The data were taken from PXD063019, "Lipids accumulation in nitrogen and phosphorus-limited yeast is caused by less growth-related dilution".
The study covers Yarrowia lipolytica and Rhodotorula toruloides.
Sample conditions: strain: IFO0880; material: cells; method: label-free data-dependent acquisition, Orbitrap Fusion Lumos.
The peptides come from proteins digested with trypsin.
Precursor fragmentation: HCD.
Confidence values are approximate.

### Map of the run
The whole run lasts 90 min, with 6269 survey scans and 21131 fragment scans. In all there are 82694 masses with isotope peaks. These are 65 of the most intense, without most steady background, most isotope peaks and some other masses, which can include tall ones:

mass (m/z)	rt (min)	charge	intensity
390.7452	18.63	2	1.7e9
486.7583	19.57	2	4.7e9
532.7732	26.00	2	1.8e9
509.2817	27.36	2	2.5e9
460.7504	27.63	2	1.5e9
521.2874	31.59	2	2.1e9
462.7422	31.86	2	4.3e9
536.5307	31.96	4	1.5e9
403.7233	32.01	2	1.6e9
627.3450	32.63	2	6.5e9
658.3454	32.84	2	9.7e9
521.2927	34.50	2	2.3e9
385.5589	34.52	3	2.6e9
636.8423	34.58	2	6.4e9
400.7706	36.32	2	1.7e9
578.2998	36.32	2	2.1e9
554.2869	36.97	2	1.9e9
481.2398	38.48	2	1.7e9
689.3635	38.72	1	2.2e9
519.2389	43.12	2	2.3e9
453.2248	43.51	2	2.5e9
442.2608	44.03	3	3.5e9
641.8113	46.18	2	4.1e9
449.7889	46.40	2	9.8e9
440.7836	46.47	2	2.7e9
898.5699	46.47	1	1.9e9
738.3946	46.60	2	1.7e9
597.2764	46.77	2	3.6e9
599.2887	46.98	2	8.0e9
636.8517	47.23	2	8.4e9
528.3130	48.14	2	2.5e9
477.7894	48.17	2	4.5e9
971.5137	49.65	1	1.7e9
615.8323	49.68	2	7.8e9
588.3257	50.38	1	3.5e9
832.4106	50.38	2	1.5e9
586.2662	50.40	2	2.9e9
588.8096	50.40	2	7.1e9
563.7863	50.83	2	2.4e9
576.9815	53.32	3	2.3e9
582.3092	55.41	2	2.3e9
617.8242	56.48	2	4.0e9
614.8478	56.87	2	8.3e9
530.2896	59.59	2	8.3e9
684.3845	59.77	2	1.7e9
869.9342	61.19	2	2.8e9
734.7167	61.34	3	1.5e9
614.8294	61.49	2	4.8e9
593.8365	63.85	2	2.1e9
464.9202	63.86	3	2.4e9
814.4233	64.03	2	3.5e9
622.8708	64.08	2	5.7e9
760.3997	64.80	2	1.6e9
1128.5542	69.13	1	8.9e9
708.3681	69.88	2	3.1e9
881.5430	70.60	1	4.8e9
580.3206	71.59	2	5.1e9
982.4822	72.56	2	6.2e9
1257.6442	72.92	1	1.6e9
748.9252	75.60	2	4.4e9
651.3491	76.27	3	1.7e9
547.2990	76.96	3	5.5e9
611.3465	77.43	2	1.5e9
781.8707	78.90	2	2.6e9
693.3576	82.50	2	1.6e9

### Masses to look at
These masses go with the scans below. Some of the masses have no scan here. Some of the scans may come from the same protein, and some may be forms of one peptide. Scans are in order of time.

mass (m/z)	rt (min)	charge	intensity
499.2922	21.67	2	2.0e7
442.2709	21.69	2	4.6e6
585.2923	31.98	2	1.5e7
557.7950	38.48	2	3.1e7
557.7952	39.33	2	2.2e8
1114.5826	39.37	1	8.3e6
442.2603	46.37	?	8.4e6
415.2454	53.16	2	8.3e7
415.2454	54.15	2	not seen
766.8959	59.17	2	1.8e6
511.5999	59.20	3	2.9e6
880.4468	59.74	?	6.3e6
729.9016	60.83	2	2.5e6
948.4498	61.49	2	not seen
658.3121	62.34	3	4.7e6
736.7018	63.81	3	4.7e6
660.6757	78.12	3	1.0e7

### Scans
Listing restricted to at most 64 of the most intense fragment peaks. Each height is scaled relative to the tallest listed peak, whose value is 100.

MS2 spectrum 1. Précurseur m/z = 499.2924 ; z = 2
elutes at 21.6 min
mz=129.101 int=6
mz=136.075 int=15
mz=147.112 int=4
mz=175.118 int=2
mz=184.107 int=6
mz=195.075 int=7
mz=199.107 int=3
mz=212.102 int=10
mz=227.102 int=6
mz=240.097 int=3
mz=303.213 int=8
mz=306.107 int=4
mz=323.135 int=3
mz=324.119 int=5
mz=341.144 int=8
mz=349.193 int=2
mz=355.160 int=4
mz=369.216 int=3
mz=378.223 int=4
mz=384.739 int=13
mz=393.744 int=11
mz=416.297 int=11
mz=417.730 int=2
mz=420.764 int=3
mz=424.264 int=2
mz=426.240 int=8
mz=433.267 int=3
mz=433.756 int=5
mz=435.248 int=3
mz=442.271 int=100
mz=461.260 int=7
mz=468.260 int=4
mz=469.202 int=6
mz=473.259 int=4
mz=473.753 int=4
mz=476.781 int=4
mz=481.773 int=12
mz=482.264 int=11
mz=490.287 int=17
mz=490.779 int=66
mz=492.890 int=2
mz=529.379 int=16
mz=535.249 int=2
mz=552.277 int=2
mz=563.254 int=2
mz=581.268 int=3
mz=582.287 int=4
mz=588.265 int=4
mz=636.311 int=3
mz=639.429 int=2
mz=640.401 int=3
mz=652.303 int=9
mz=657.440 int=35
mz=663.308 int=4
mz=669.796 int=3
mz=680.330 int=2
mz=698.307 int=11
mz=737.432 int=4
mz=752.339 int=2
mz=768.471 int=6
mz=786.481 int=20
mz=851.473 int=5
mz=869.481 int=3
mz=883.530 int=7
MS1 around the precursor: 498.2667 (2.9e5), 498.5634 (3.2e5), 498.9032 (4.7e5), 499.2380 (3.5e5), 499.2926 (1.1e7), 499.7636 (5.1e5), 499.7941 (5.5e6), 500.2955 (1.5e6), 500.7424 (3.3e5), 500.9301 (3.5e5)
Peak annotations: 147.11 -> y1 +K; 303.21 -> y2 +R; 416.30 -> y3 +I; 529.38 -> y4 +I; 657.44 -> y5 +Q; 786.48 -> y6 +E; 393.74 -> y6^2; 883.53 -> y7 +P; 442.27 -> y7^2; 212.10 -> b2 +NP; 341.14 -> b3 +E; 469.20 -> b4 +Q; 582.29 -> b5 +I; 851.47 -> b7 +IR; 426.24 -> b7^2; 129.10 -> y1-H2O; 768.47 -> y6-H2O; 384.74 -> y6-H2O^2; 433.27 -> y7-H2O^2; 433.76 -> y7-NH3^2; 195.08 -> b2-NH3; 323.14 -> b3-H2O; 324.12 -> b3-NH3; 417.73 -> b7-NH3^2; 184.11 -> a2; 490.29 -> precursor-H2O^2; 490.78 -> precursor-NH3^2; 199.11 -> internal-PE-CO; 227.10 -> internal-PE; 355.16 -> internal-PEQ; 737.43 -> internal-PEQIIR
Proposed sequence: NPEQIIRK, probability 0.99
Source protein: 50S ribosomal protein L13 (FGENESH: predicted gene_17.177, A0A0K3CR35)

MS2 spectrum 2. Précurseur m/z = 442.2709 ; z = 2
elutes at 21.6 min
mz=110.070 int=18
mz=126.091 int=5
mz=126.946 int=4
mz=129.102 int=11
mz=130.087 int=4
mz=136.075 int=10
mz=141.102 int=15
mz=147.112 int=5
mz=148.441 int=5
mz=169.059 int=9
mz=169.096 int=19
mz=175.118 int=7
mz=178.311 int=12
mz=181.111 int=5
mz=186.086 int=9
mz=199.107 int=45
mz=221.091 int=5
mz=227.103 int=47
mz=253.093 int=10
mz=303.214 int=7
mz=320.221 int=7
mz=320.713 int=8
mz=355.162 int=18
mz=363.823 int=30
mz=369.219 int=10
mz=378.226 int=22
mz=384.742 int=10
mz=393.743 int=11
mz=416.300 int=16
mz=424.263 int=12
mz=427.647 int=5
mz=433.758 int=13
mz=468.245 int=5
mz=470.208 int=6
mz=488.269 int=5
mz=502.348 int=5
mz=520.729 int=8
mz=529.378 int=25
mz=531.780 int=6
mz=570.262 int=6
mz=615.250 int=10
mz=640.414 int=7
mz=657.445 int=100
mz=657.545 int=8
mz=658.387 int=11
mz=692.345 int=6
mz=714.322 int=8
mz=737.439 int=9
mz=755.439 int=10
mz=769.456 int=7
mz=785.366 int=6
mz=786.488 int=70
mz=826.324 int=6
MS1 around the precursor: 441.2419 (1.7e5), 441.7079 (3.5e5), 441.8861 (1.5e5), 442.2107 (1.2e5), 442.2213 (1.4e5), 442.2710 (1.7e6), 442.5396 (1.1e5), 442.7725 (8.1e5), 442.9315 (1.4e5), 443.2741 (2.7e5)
Compared with scan 1, this peptide measures about 114.04 Da lighter. The two peak together, so the shorter may have broken off the longer in the ion source. Recurring here: that scan's y1, y2, y3, y4, y5, y6 and y6^2. Moved by the same mass, divided by the ion's charge: scan 1's b3 to 227.10 (b2 here), b4 to 355.16 (b3 here), b5 to 468.25 (b4 here), b7 to 737.44 (b6 here), b7^2 to 369.22 (b6^2 here).
Peak annotations: 147.11 -> y1 +K; 303.21 -> y2 +R; 416.30 -> y3 +I; 529.38 -> y4 +I; 657.45 -> y5 +Q; 786.49 -> y6 +E; 393.74 -> y6^2; 227.10 -> b2 +PE; 355.16 -> b3 +Q; 468.25 -> b4 +I; 737.44 -> b6 +IR; 369.22 -> b6^2; 129.10 -> y1-H2O; 130.09 -> y1-NH3; 640.41 -> y5-NH3; 320.71 -> y5-NH3^2; 769.46 -> y6-NH3; 384.74 -> y6-H2O^2; 199.11 -> a2; 433.76 -> precursor-NH3^2
Proposed sequence: PEQIIRK, probability 0.99
Source protein: 50S ribosomal protein L13 (FGENESH: predicted gene_17.177, A0A0K3CR35)

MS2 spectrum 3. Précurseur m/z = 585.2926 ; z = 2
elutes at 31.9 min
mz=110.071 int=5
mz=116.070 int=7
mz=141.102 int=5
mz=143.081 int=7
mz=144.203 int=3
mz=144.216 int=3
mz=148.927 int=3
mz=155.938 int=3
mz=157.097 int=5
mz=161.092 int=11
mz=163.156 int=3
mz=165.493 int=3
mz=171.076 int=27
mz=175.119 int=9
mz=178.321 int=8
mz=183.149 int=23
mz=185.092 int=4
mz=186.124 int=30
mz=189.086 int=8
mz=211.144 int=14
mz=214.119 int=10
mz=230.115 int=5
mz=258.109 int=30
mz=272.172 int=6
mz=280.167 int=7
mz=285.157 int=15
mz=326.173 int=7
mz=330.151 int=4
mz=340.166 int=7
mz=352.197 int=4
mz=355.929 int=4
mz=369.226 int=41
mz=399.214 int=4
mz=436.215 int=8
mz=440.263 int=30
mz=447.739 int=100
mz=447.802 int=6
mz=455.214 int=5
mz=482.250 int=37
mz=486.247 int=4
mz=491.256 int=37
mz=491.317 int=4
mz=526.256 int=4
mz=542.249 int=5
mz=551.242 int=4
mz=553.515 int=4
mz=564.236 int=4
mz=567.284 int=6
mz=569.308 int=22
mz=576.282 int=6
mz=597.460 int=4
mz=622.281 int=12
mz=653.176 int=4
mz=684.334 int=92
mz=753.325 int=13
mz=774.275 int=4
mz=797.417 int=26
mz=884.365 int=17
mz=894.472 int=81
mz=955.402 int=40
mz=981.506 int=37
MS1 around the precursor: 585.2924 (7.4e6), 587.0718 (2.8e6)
Peak annotations: 175.12 -> y1 +R; 272.17 -> y2 +P; 369.23 -> y3 +P; 440.26 -> y4 +A; 569.31 -> y5 +E; 285.16 -> y5^2; 684.33 -> y6 +D; 797.42 -> y7 +I; 399.21 -> y7^2; 894.47 -> y8 +P; 447.74 -> y8^2; 981.51 -> y9 +S; 491.26 -> y9^2; 189.09 -> b2 +ST; 352.20 -> y3-NH3; 482.25 -> y9-H2O^2; 171.08 -> b2-H2O; 258.11 -> b3-H2O; 161.09 -> a2; 157.10 -> internal-SP-CO; 183.15 -> internal-PI-CO; 185.09 -> internal-SP; 211.14 -> internal-PI; 326.17 -> internal-PID; 455.21 -> internal-PIDE; 526.26 -> internal-PIDEA
Proposed sequence: STSPIDEAPPR, probability 0.99
Source protein: BY PROTMAP: gi|342319412|gb|EGU11361.1| Glycosyltransferase family 69 protein [Rhodotorula glutinis ATCC 204091] (FGENESH: predicted gene_8.444, A0A0K3CIE2)

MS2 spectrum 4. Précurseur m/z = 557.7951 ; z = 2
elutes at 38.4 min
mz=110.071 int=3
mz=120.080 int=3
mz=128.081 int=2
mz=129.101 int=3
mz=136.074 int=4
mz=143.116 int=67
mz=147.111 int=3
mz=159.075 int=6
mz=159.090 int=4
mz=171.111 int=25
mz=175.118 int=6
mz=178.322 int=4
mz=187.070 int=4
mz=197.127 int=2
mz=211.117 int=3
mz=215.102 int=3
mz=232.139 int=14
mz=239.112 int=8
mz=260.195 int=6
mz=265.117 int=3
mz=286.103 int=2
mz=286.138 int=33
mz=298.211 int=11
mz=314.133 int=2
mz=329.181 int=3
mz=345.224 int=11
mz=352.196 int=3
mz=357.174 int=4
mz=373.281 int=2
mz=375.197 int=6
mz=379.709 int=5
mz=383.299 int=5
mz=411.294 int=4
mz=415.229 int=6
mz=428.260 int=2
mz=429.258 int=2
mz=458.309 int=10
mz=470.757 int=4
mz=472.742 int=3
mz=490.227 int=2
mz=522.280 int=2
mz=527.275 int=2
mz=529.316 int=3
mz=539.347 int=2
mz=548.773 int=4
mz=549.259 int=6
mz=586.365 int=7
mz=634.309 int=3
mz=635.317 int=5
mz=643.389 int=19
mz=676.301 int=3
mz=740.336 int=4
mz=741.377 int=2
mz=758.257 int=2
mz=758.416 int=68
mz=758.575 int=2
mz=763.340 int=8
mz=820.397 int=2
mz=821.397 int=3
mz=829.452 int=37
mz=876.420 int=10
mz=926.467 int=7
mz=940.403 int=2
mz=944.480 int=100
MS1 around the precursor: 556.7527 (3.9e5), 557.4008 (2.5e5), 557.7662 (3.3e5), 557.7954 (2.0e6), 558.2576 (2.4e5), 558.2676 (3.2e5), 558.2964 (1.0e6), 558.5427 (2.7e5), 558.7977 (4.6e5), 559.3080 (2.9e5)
Peak annotations: 175.12 -> y1 +R; 232.14 -> y2 +G; 345.22 -> y3 +L; 458.31 -> y4 +I; 586.37 -> y5 +Q; 643.39 -> y6 +G; 758.42 -> y7 +D; 379.71 -> y7^2; 829.45 -> y8 +A; 415.23 -> y8^2; 944.48 -> y9 +D; 472.74 -> y9^2; 522.28 -> y10^2 +V; 171.11 -> b2 +AV; 286.14 -> b3 +D; 357.17 -> b4 +A; 741.38 -> y7-NH3; 926.47 -> y9-H2O; 143.12 -> a2; 329.18 -> a4; 159.08 -> internal-DA-CO; 187.07 -> internal-DA; 215.10 -> internal-VD
Proposed sequence: AVDADGQILGR, probability 0.99
Source protein: 50S ribosomal protein L13 (FGENESH: predicted gene_17.177, A0A0K3CR35)

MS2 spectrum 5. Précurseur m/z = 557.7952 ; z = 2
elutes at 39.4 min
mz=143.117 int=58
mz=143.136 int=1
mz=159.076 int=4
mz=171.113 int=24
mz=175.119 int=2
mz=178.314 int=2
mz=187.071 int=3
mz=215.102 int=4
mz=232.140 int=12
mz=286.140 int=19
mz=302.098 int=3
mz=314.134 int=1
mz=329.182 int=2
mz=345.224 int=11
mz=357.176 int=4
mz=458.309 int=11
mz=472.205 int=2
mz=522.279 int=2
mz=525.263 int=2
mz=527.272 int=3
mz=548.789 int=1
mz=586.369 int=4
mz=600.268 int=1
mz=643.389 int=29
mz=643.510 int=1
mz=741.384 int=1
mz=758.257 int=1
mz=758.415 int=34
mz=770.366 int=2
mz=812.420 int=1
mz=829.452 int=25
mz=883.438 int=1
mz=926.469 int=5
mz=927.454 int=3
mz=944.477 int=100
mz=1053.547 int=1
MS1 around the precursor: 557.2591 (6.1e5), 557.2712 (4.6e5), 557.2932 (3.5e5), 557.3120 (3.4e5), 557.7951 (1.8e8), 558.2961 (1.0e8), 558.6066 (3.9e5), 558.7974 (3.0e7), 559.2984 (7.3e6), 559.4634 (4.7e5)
Same precursor as scan 4. The peaks in common include that scan's y3, y4, y5, y6, y7, y8, y9 and y10^2.
Peak annotations: 175.12 -> y1 +R; 232.14 -> y2 +G; 345.22 -> y3 +L; 458.31 -> y4 +I; 586.37 -> y5 +Q; 643.39 -> y6 +G; 758.42 -> y7 +D; 829.45 -> y8 +A; 944.48 -> y9 +D; 522.28 -> y10^2 +V; 171.11 -> b2 +AV; 286.14 -> b3 +D; 357.18 -> b4 +A; 472.21 -> b5 +D; 770.37 -> b8 +GQI; 741.38 -> y7-NH3; 812.42 -> y8-NH3; 926.47 -> y9-H2O; 927.45 -> y9-NH3; 143.12 -> a2; 329.18 -> a4; 548.79 -> precursor-H2O^2; 159.08 -> internal-DA-CO; 187.07 -> internal-DA; 215.10 -> internal-VD; 302.10 -> internal-DAD
Proposed sequence: AVDADGQILGR, probability 0.99
Source protein: 50S ribosomal protein L13 (FGENESH: predicted gene_17.177, A0A0K3CR35)

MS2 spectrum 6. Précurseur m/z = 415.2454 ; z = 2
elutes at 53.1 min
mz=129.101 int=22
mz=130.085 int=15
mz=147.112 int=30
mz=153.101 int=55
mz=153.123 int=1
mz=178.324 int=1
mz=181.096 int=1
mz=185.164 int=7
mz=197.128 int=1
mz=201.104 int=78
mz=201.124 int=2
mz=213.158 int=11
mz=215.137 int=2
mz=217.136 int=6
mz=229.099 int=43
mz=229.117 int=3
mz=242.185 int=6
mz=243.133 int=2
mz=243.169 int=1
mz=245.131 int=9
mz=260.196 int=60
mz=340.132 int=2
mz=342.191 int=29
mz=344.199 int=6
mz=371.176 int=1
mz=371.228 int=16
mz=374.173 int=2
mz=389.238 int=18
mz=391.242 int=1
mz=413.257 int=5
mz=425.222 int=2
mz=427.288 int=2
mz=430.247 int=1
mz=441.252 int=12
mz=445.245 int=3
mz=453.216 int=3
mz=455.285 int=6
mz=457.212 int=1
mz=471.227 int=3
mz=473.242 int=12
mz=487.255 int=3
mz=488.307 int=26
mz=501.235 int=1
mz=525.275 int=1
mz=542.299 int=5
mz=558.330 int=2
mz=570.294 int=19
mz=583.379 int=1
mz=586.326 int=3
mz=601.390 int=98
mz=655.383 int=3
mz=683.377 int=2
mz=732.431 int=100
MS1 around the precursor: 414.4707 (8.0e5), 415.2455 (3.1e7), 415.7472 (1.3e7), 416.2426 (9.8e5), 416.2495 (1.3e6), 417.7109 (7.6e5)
Peak annotations: 147.11 -> y1 +K; 260.20 -> y2 +L; 389.24 -> y3 +E; 488.31 -> y4 +V; 601.39 -> y5 +L; 732.43 -> y6 +M; 229.10 -> b2 +PM; 441.25 -> b4 +LV; 570.29 -> b5 +E; 683.38 -> b6 +L; 129.10 -> y1-H2O; 130.09 -> y1-NH3; 242.19 -> y2-H2O; 243.17 -> y2-NH3; 371.23 -> y3-H2O; 583.38 -> y5-H2O; 201.10 -> a2; 413.26 -> a4; 542.30 -> a5; 655.38 -> a6; 185.16 -> internal-LV-CO; 201.12 -> internal-VE-CO; 213.16 -> internal-LV; 215.14 -> internal-EL-CO; 217.14 -> internal-ML-CO; 229.12 -> internal-VE; 243.13 -> internal-EL; 245.13 -> internal-ML; 344.20 -> internal-MLV; 455.29 -> internal-LVEL; 473.24 -> internal-MLVE
Proposed sequence: PMLVELK, probability 0.99
Source protein: LSM complex subunit LSM4 (LSM4, A0A061AND8)

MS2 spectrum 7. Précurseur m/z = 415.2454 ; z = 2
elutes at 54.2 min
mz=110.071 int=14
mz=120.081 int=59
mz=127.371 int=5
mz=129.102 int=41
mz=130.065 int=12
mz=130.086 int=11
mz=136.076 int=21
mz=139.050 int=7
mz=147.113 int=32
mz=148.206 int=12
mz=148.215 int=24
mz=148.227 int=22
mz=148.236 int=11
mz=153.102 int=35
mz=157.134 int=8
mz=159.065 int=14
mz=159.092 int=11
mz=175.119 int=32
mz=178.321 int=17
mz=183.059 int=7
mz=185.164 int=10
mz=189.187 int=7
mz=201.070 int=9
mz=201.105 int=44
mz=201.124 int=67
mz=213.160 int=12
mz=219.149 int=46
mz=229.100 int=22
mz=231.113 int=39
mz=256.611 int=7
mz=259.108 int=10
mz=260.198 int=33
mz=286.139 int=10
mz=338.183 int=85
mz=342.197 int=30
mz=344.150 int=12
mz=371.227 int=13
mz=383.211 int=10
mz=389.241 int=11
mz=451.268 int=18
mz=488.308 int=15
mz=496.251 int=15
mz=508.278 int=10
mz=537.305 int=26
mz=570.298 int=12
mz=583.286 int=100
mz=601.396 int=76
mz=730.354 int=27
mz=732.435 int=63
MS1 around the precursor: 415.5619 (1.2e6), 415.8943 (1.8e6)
The same precursor as scan 6. The peaks in common include that scan's b2, b5, y1, y2, y3, y4, y5 and y6.
Peak annotations: 147.11 -> y1 +K; 260.20 -> y2 +L; 389.24 -> y3 +E; 488.31 -> y4 +V; 601.40 -> y5 +L; 732.44 -> y6 +M; 229.10 -> b2 +PM; 570.30 -> b5 +LVE; 129.10 -> y1-H2O; 130.09 -> y1-NH3; 371.23 -> y3-H2O; 201.11 -> a2
Proposed sequence: PMLVELK, probability 0.99
Source protein: LSM complex subunit LSM4 (LSM4, A0A061AND8)

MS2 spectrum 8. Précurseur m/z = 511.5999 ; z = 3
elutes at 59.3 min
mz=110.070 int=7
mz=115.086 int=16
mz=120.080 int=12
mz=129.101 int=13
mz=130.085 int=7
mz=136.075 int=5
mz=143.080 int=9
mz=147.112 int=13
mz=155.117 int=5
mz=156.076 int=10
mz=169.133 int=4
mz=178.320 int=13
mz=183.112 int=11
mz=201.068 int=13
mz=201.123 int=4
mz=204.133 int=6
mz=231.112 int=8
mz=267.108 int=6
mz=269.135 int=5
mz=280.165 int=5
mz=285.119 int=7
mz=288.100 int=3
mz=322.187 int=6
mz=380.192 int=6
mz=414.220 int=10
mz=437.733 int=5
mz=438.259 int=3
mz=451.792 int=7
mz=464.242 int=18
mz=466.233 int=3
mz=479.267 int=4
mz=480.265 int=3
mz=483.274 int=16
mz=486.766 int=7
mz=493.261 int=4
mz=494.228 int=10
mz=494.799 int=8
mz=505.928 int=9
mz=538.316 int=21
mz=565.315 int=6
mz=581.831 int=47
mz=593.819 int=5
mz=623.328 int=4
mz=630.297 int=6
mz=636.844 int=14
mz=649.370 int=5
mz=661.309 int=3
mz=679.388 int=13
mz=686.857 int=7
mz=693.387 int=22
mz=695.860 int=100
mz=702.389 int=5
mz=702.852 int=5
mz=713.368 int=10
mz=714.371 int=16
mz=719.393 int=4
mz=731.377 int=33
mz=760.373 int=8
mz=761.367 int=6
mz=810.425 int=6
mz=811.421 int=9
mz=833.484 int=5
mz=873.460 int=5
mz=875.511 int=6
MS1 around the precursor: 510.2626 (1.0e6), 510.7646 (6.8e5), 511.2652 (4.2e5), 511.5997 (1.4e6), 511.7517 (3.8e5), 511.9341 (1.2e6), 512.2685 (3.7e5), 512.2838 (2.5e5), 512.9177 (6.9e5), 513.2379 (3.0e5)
Peak annotations: 147.11 -> y1 +K; 204.13 -> y2 +G; 875.51 -> y8; 438.26 -> y8^2; 494.80 -> y9^2 +L; 538.32 -> y10^2 +S; 581.83 -> y11^2 +S; 695.86 -> y12^2 +C[Nethylmaleimide]; 464.24 -> y12^3; 731.38 -> y13^2 +A; 143.08 -> b2 +AA; 129.10 -> y1-H2O; 130.09 -> y1-NH3; 686.86 -> y12-H2O^2; 115.09 -> a2; 505.93 -> precursor-NH3^3; 183.11 -> internal-SL-H2O; 201.12 -> internal-SL; 120.08 -> F immonium
Proposed sequence: AAC[Nethylmaleimide]SSLTRPFGLGK, probability 0.99
Source protein: BY PROTMAP: gi|342319412|gb|EGU11361.1| Glycosyltransferase family 69 protein [Rhodotorula glutinis ATCC 204091] (FGENESH: predicted gene_8.444, A0A0K3CIE2)

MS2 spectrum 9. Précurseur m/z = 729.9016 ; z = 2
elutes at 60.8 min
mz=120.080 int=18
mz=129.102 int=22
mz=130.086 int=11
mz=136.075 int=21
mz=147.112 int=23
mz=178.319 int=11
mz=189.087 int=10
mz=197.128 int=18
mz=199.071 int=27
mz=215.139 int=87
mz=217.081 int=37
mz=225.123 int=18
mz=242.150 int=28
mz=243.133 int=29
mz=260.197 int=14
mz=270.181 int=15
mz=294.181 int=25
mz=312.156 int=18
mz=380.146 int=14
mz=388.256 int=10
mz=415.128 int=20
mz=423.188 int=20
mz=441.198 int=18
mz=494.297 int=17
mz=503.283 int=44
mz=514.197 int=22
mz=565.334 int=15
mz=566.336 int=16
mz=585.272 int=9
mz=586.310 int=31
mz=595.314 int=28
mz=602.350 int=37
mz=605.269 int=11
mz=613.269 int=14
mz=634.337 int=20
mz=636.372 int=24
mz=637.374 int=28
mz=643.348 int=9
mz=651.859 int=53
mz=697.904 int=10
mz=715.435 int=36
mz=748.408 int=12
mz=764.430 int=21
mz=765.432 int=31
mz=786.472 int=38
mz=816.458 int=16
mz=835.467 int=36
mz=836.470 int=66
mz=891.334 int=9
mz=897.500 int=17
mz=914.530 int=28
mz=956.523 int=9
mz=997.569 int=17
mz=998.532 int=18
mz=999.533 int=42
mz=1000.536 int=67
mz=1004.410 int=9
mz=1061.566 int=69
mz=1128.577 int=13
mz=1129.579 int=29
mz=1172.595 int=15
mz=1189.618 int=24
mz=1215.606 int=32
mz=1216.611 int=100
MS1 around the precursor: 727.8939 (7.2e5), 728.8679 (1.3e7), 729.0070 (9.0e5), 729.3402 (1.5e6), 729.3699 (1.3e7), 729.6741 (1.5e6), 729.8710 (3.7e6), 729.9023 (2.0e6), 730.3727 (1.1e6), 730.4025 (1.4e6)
Peak annotations: 147.11 -> y1 +K; 260.20 -> y2 +L; 388.26 -> y3 +Q; 503.28 -> y4 +D; 602.35 -> y5 +V; 715.44 -> y6 +L; 786.47 -> y7 +A; 914.53 -> y8 +Q; 1061.57 -> y9 +M[Oxidation]; 1189.62 -> y10 +Q; 595.31 -> y10^2; 651.86 -> y11^2 +L; 270.18 -> b3 +GVL; 956.52 -> b9; 130.09 -> y1-NH3; 897.50 -> y8-NH3; 997.57 -> y9-CH4SO; 1172.60 -> y10-NH3; 586.31 -> y10-H2O^2; 643.35 -> y11-NH3^2; 129.10 -> a2; 697.90 -> precursor-CH4SO^2
Proposed sequence: GVLQM[Oxidation]QALVDQLK, probability 0.99
Source protein: Uncharacterized protein (AAT19DRAFT_10426, A0A2T0A0L4)

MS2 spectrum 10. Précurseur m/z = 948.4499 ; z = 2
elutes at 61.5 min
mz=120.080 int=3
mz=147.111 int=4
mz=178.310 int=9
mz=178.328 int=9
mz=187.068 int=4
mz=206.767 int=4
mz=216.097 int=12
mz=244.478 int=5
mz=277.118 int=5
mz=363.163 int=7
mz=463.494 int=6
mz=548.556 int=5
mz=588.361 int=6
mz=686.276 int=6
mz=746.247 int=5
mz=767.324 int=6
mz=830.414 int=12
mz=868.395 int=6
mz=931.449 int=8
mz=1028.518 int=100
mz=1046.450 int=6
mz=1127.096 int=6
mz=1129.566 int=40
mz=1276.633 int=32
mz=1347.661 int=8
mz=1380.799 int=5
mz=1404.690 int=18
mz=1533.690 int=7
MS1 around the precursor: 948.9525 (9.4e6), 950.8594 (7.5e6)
Peak annotations: 830.41 -> y8; 931.45 -> y9 +T; 1028.52 -> y10 +P; 1129.57 -> y11 +T; 1276.63 -> y12 +F; 1347.66 -> y13 +A; 1404.69 -> y14 +G; 216.10 -> b2 +TN; 363.16 -> b3 +F; 767.32 -> b7; 868.40 -> b8 +T; 277.12 -> internal-FE; 120.08 -> F immonium
Proposed sequence: TNFEGAFTPTPTATGMPR, probability 0.99
Source protein: BY PROTMAP: gi|472587370|gb|EMS24869.1| actin-interacting protein 3 [Rhodosporidium toruloides NP11] gi|647401299|emb|CDR47439.1| RHTO0S14e03708g1_1 [Rhodosporidium toruloides] (FGENESH: predicted gene_2.652, A0A0K3CAE6)

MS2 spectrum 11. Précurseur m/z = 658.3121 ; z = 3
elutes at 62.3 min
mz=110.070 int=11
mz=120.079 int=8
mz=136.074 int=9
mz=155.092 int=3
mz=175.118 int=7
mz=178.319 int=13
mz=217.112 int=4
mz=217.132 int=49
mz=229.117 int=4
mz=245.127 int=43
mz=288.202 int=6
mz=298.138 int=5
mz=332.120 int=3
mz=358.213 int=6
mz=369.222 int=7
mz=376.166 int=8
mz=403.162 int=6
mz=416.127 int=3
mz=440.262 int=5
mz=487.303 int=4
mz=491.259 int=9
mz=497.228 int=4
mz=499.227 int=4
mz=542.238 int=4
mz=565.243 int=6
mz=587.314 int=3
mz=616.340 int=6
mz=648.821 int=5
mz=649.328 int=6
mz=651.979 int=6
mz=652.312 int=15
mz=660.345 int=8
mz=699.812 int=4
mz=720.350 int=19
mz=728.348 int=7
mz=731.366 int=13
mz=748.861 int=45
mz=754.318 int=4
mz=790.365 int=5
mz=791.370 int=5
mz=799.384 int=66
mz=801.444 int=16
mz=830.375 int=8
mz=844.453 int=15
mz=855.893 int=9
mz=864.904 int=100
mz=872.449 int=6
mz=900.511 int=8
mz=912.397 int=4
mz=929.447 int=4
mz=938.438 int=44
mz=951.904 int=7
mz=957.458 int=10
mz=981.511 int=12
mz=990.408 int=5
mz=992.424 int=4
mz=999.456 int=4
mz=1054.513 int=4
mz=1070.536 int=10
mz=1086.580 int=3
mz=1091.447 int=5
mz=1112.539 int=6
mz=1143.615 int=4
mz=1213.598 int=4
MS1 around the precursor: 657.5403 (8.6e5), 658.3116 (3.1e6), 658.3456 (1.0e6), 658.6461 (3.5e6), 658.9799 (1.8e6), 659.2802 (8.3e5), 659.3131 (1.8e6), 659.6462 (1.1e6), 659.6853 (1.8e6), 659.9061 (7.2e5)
Peak annotations: 175.12 -> y1 +R; 487.30 -> y4 +NVV; 616.34 -> y5 +E; 731.37 -> y6 +D; 844.45 -> y7 +L; 981.51 -> y8 +H; 491.26 -> y8^2; 1213.60 -> y10 +TM; 720.35 -> y12^2 +PE; 748.86 -> y13^2 +G; 799.38 -> y14^2 +T; 864.90 -> y15^2 +M; 938.44 -> y16^2 +F; 245.13 -> b2 +PF; 376.17 -> b3 +M; 992.42 -> b9; 565.24 -> b10^2 +H; 855.89 -> y15-H2O^2; 217.13 -> a2; 652.31 -> precursor-H2O^3; 229.12 -> internal-LD; 110.07 -> H immonium; 120.08 -> F immonium
Proposed sequence: PFMTGPETMHLDENVVR, probability 0.99
Source protein: BY PROTMAP: gi|342319412|gb|EGU11361.1| Glycosyltransferase family 69 protein [Rhodotorula glutinis ATCC 204091] (FGENESH: predicted gene_8.444, A0A0K3CIE2)

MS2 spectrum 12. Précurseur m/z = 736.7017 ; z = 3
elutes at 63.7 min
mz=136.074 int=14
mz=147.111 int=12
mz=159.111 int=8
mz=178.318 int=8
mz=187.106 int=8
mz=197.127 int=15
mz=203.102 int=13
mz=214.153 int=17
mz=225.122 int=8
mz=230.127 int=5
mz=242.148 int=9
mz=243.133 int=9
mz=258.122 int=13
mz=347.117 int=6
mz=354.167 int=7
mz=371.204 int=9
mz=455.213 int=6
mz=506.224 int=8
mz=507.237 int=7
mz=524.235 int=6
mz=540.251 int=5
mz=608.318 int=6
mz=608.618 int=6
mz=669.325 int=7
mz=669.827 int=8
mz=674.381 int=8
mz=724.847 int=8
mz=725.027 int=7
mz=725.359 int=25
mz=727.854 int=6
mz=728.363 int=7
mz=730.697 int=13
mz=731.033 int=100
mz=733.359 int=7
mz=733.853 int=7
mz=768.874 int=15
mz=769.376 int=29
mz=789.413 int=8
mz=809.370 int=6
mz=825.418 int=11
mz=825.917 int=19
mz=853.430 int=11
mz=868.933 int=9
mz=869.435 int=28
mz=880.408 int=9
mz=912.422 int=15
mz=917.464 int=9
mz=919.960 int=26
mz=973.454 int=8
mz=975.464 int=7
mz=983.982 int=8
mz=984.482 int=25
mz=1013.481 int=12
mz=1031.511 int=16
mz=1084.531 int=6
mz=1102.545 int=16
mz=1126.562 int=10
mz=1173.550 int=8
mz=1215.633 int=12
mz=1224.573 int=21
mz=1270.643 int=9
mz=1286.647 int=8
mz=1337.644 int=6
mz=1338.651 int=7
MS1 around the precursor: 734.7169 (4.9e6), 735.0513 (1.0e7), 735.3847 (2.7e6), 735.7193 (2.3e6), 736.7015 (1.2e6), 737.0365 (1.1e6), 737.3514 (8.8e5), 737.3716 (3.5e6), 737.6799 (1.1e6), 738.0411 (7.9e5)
Peak annotations: 147.11 -> y1 +K; 853.43 -> y6; 1224.57 -> y9 +NQE; 1337.64 -> y10 +I; 669.33 -> y10^2; 733.36 -> y11^2 +Q; 768.87 -> y12^2 +A; 825.42 -> y13^2 +L; 868.93 -> y14^2 +S; 983.98 -> y16^2 +ET; 242.15 -> b2 +QL; 1031.51 -> b17^2; 724.85 -> y11-NH3^2; 975.46 -> y16-NH3^2; 225.12 -> b2-NH3; 354.17 -> b3-NH3; 455.21 -> b4-NH3; 1338.65 -> b12-NH3; 973.45 -> b16-NH3^2; 214.15 -> a2; 730.70 -> precursor-H2O^3; 731.03 -> precursor-NH3^3; 243.13 -> internal-LE; 669.83 -> y10^2 iso1; 825.92 -> y13^2 iso1
Proposed sequence: QLETSLAQINQEHC[Nethylmaleimide]ELVK, probability 0.99
Source protein: Chloride channel protein (FGENESH: predicted gene_6.310, A0A0K3CG23)
Likely also present: WALANQDGELSIR, charge 2, m/z 736.88; its peaks: 258.12 -> b2; 674.38 -> y6; 789.41 -> y7; 917.46 -> y8; 1102.55 -> y10; 1215.63 -> y11

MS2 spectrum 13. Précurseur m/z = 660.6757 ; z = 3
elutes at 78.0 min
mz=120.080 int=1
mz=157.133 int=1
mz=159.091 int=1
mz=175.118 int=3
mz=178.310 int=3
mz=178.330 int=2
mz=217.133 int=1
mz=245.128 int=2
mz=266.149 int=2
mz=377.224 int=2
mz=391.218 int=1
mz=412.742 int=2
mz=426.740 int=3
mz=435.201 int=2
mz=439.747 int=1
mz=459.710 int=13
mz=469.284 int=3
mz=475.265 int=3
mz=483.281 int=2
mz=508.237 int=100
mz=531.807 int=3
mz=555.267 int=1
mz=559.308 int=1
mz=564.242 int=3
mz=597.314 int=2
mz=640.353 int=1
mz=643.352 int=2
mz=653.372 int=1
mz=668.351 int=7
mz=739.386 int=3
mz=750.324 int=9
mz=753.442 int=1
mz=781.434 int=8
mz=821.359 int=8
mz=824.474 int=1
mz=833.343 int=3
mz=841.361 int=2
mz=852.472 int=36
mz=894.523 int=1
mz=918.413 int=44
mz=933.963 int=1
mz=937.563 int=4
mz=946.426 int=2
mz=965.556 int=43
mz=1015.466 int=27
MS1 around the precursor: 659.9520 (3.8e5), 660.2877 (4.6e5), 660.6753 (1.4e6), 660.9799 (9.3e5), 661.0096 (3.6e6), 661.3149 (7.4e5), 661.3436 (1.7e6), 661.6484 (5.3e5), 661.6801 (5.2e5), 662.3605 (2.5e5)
Peak annotations: 175.12 -> y1 +R; 435.20 -> y3 +ME; 564.24 -> y4 +E; 750.32 -> y5 +W; 821.36 -> y6 +A; 918.41 -> y7 +P; 459.71 -> y7^2; 1015.47 -> y8 +P; 508.24 -> y8^2; 933.96 -> y16^2; 597.31 -> b5; 668.35 -> b6 +A; 781.43 -> b7 +L; 391.22 -> b7^2; 852.47 -> b8 +A; 426.74 -> b8^2; 965.56 -> b9 +L; 483.28 -> b9^2; 531.81 -> b10^2 +P; 157.13 -> a2; 640.35 -> a6; 753.44 -> a7; 824.47 -> a8; 937.56 -> a9; 266.15 -> internal-PPA; 120.08 -> F immonium; 159.09 -> W immonium
Proposed sequence: LAQFHALALPPAWEMER, probability 0.99
Source protein: Uncharacterized protein (AAT19DRAFT_10426, A0A2T0A0L4)

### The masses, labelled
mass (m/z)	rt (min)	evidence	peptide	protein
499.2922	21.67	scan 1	NPEQIIRK	50S ribosomal protein L13 (A0A0K3CR35)
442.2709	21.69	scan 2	PEQIIRK	50S ribosomal protein L13 (A0A0K3CR35)
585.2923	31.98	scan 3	STSPIDEAPPR	BY PROTMAP: gi|342319412|gb|EGU11361.1| Glycosyltransferase family 69 protein [Rhodotorula glutinis ATCC 204091] (A0A0K3CIE2)
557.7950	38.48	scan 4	AVDADGQILGR	50S ribosomal protein L13 (A0A0K3CR35)
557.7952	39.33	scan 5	AVDADGQILGR	50S ribosomal protein L13 (A0A0K3CR35)
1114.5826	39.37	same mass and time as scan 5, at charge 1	AVDADGQILGR	50S ribosomal protein L13 (A0A0K3CR35)
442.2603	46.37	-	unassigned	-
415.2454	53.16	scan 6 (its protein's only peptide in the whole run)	PMLVELK	LSM4 (rests on one peptide)
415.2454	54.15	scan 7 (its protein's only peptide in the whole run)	PMLVELK	LSM4 (rests on one peptide)
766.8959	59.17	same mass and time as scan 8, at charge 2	AAC[Nethylmaleimide]SSLTRPFGLGK	BY PROTMAP: gi|342319412|gb|EGU11361.1| Glycosyltransferase family 69 protein [Rhodotorula glutinis ATCC 204091] (A0A0K3CIE2)
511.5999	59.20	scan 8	AAC[Nethylmaleimide]SSLTRPFGLGK	BY PROTMAP: gi|342319412|gb|EGU11361.1| Glycosyltransferase family 69 protein [Rhodotorula glutinis ATCC 204091] (A0A0K3CIE2)
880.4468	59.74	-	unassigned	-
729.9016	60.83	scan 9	GVLQM[Oxidation]QALVDQLK	Uncharacterized protein (A0A2T0A0L4)
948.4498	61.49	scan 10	TNFEGAFTPTPTATGMPR	BY PROTMAP: gi|472587370|gb|EMS24869.1| actin-interacting protein 3 [Rhodosporidium toruloides NP11] gi|647401299|emb|CDR47439.1| RHTO0S14e03708g1_1 [Rhodosporidium toruloides] (A0A0K3CAE6)
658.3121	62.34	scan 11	PFMTGPETMHLDENVVR	BY PROTMAP: gi|342319412|gb|EGU11361.1| Glycosyltransferase family 69 protein [Rhodotorula glutinis ATCC 204091] (A0A0K3CIE2)
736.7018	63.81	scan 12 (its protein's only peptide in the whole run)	QLETSLAQINQEHC[Nethylmaleimide]ELVK	Chloride channel protein (A0A0K3CG23) (rests on one peptide)
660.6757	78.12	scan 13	LAQFHALALPPAWEMER	Uncharacterized protein (A0A2T0A0L4)

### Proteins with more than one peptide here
- Scans 1, 2, 4 and 5: 3 peptides of 50S ribosomal protein L13 (FGENESH: predicted gene_17.177, A0A0K3CR35). These scans cover residues 23-33 and 102-109 of its 174 residues.
- Scans 3, 8 and 11: 3 peptides of BY PROTMAP: gi|342319412|gb|EGU11361.1| Glycosyltransferase family 69 protein [Rhodotorula glutinis ATCC 204091] (FGENESH: predicted gene_8.444, A0A0K3CIE2). These scans cover residues 634-650, 665-678 and 862-872 of its 1387 residues.
- Scans 9 and 13: 2 peptides of Uncharacterized protein (AAT19DRAFT_10426, A0A2T0A0L4). These scans cover residues 439-451 and 477-493 of its 950 residues.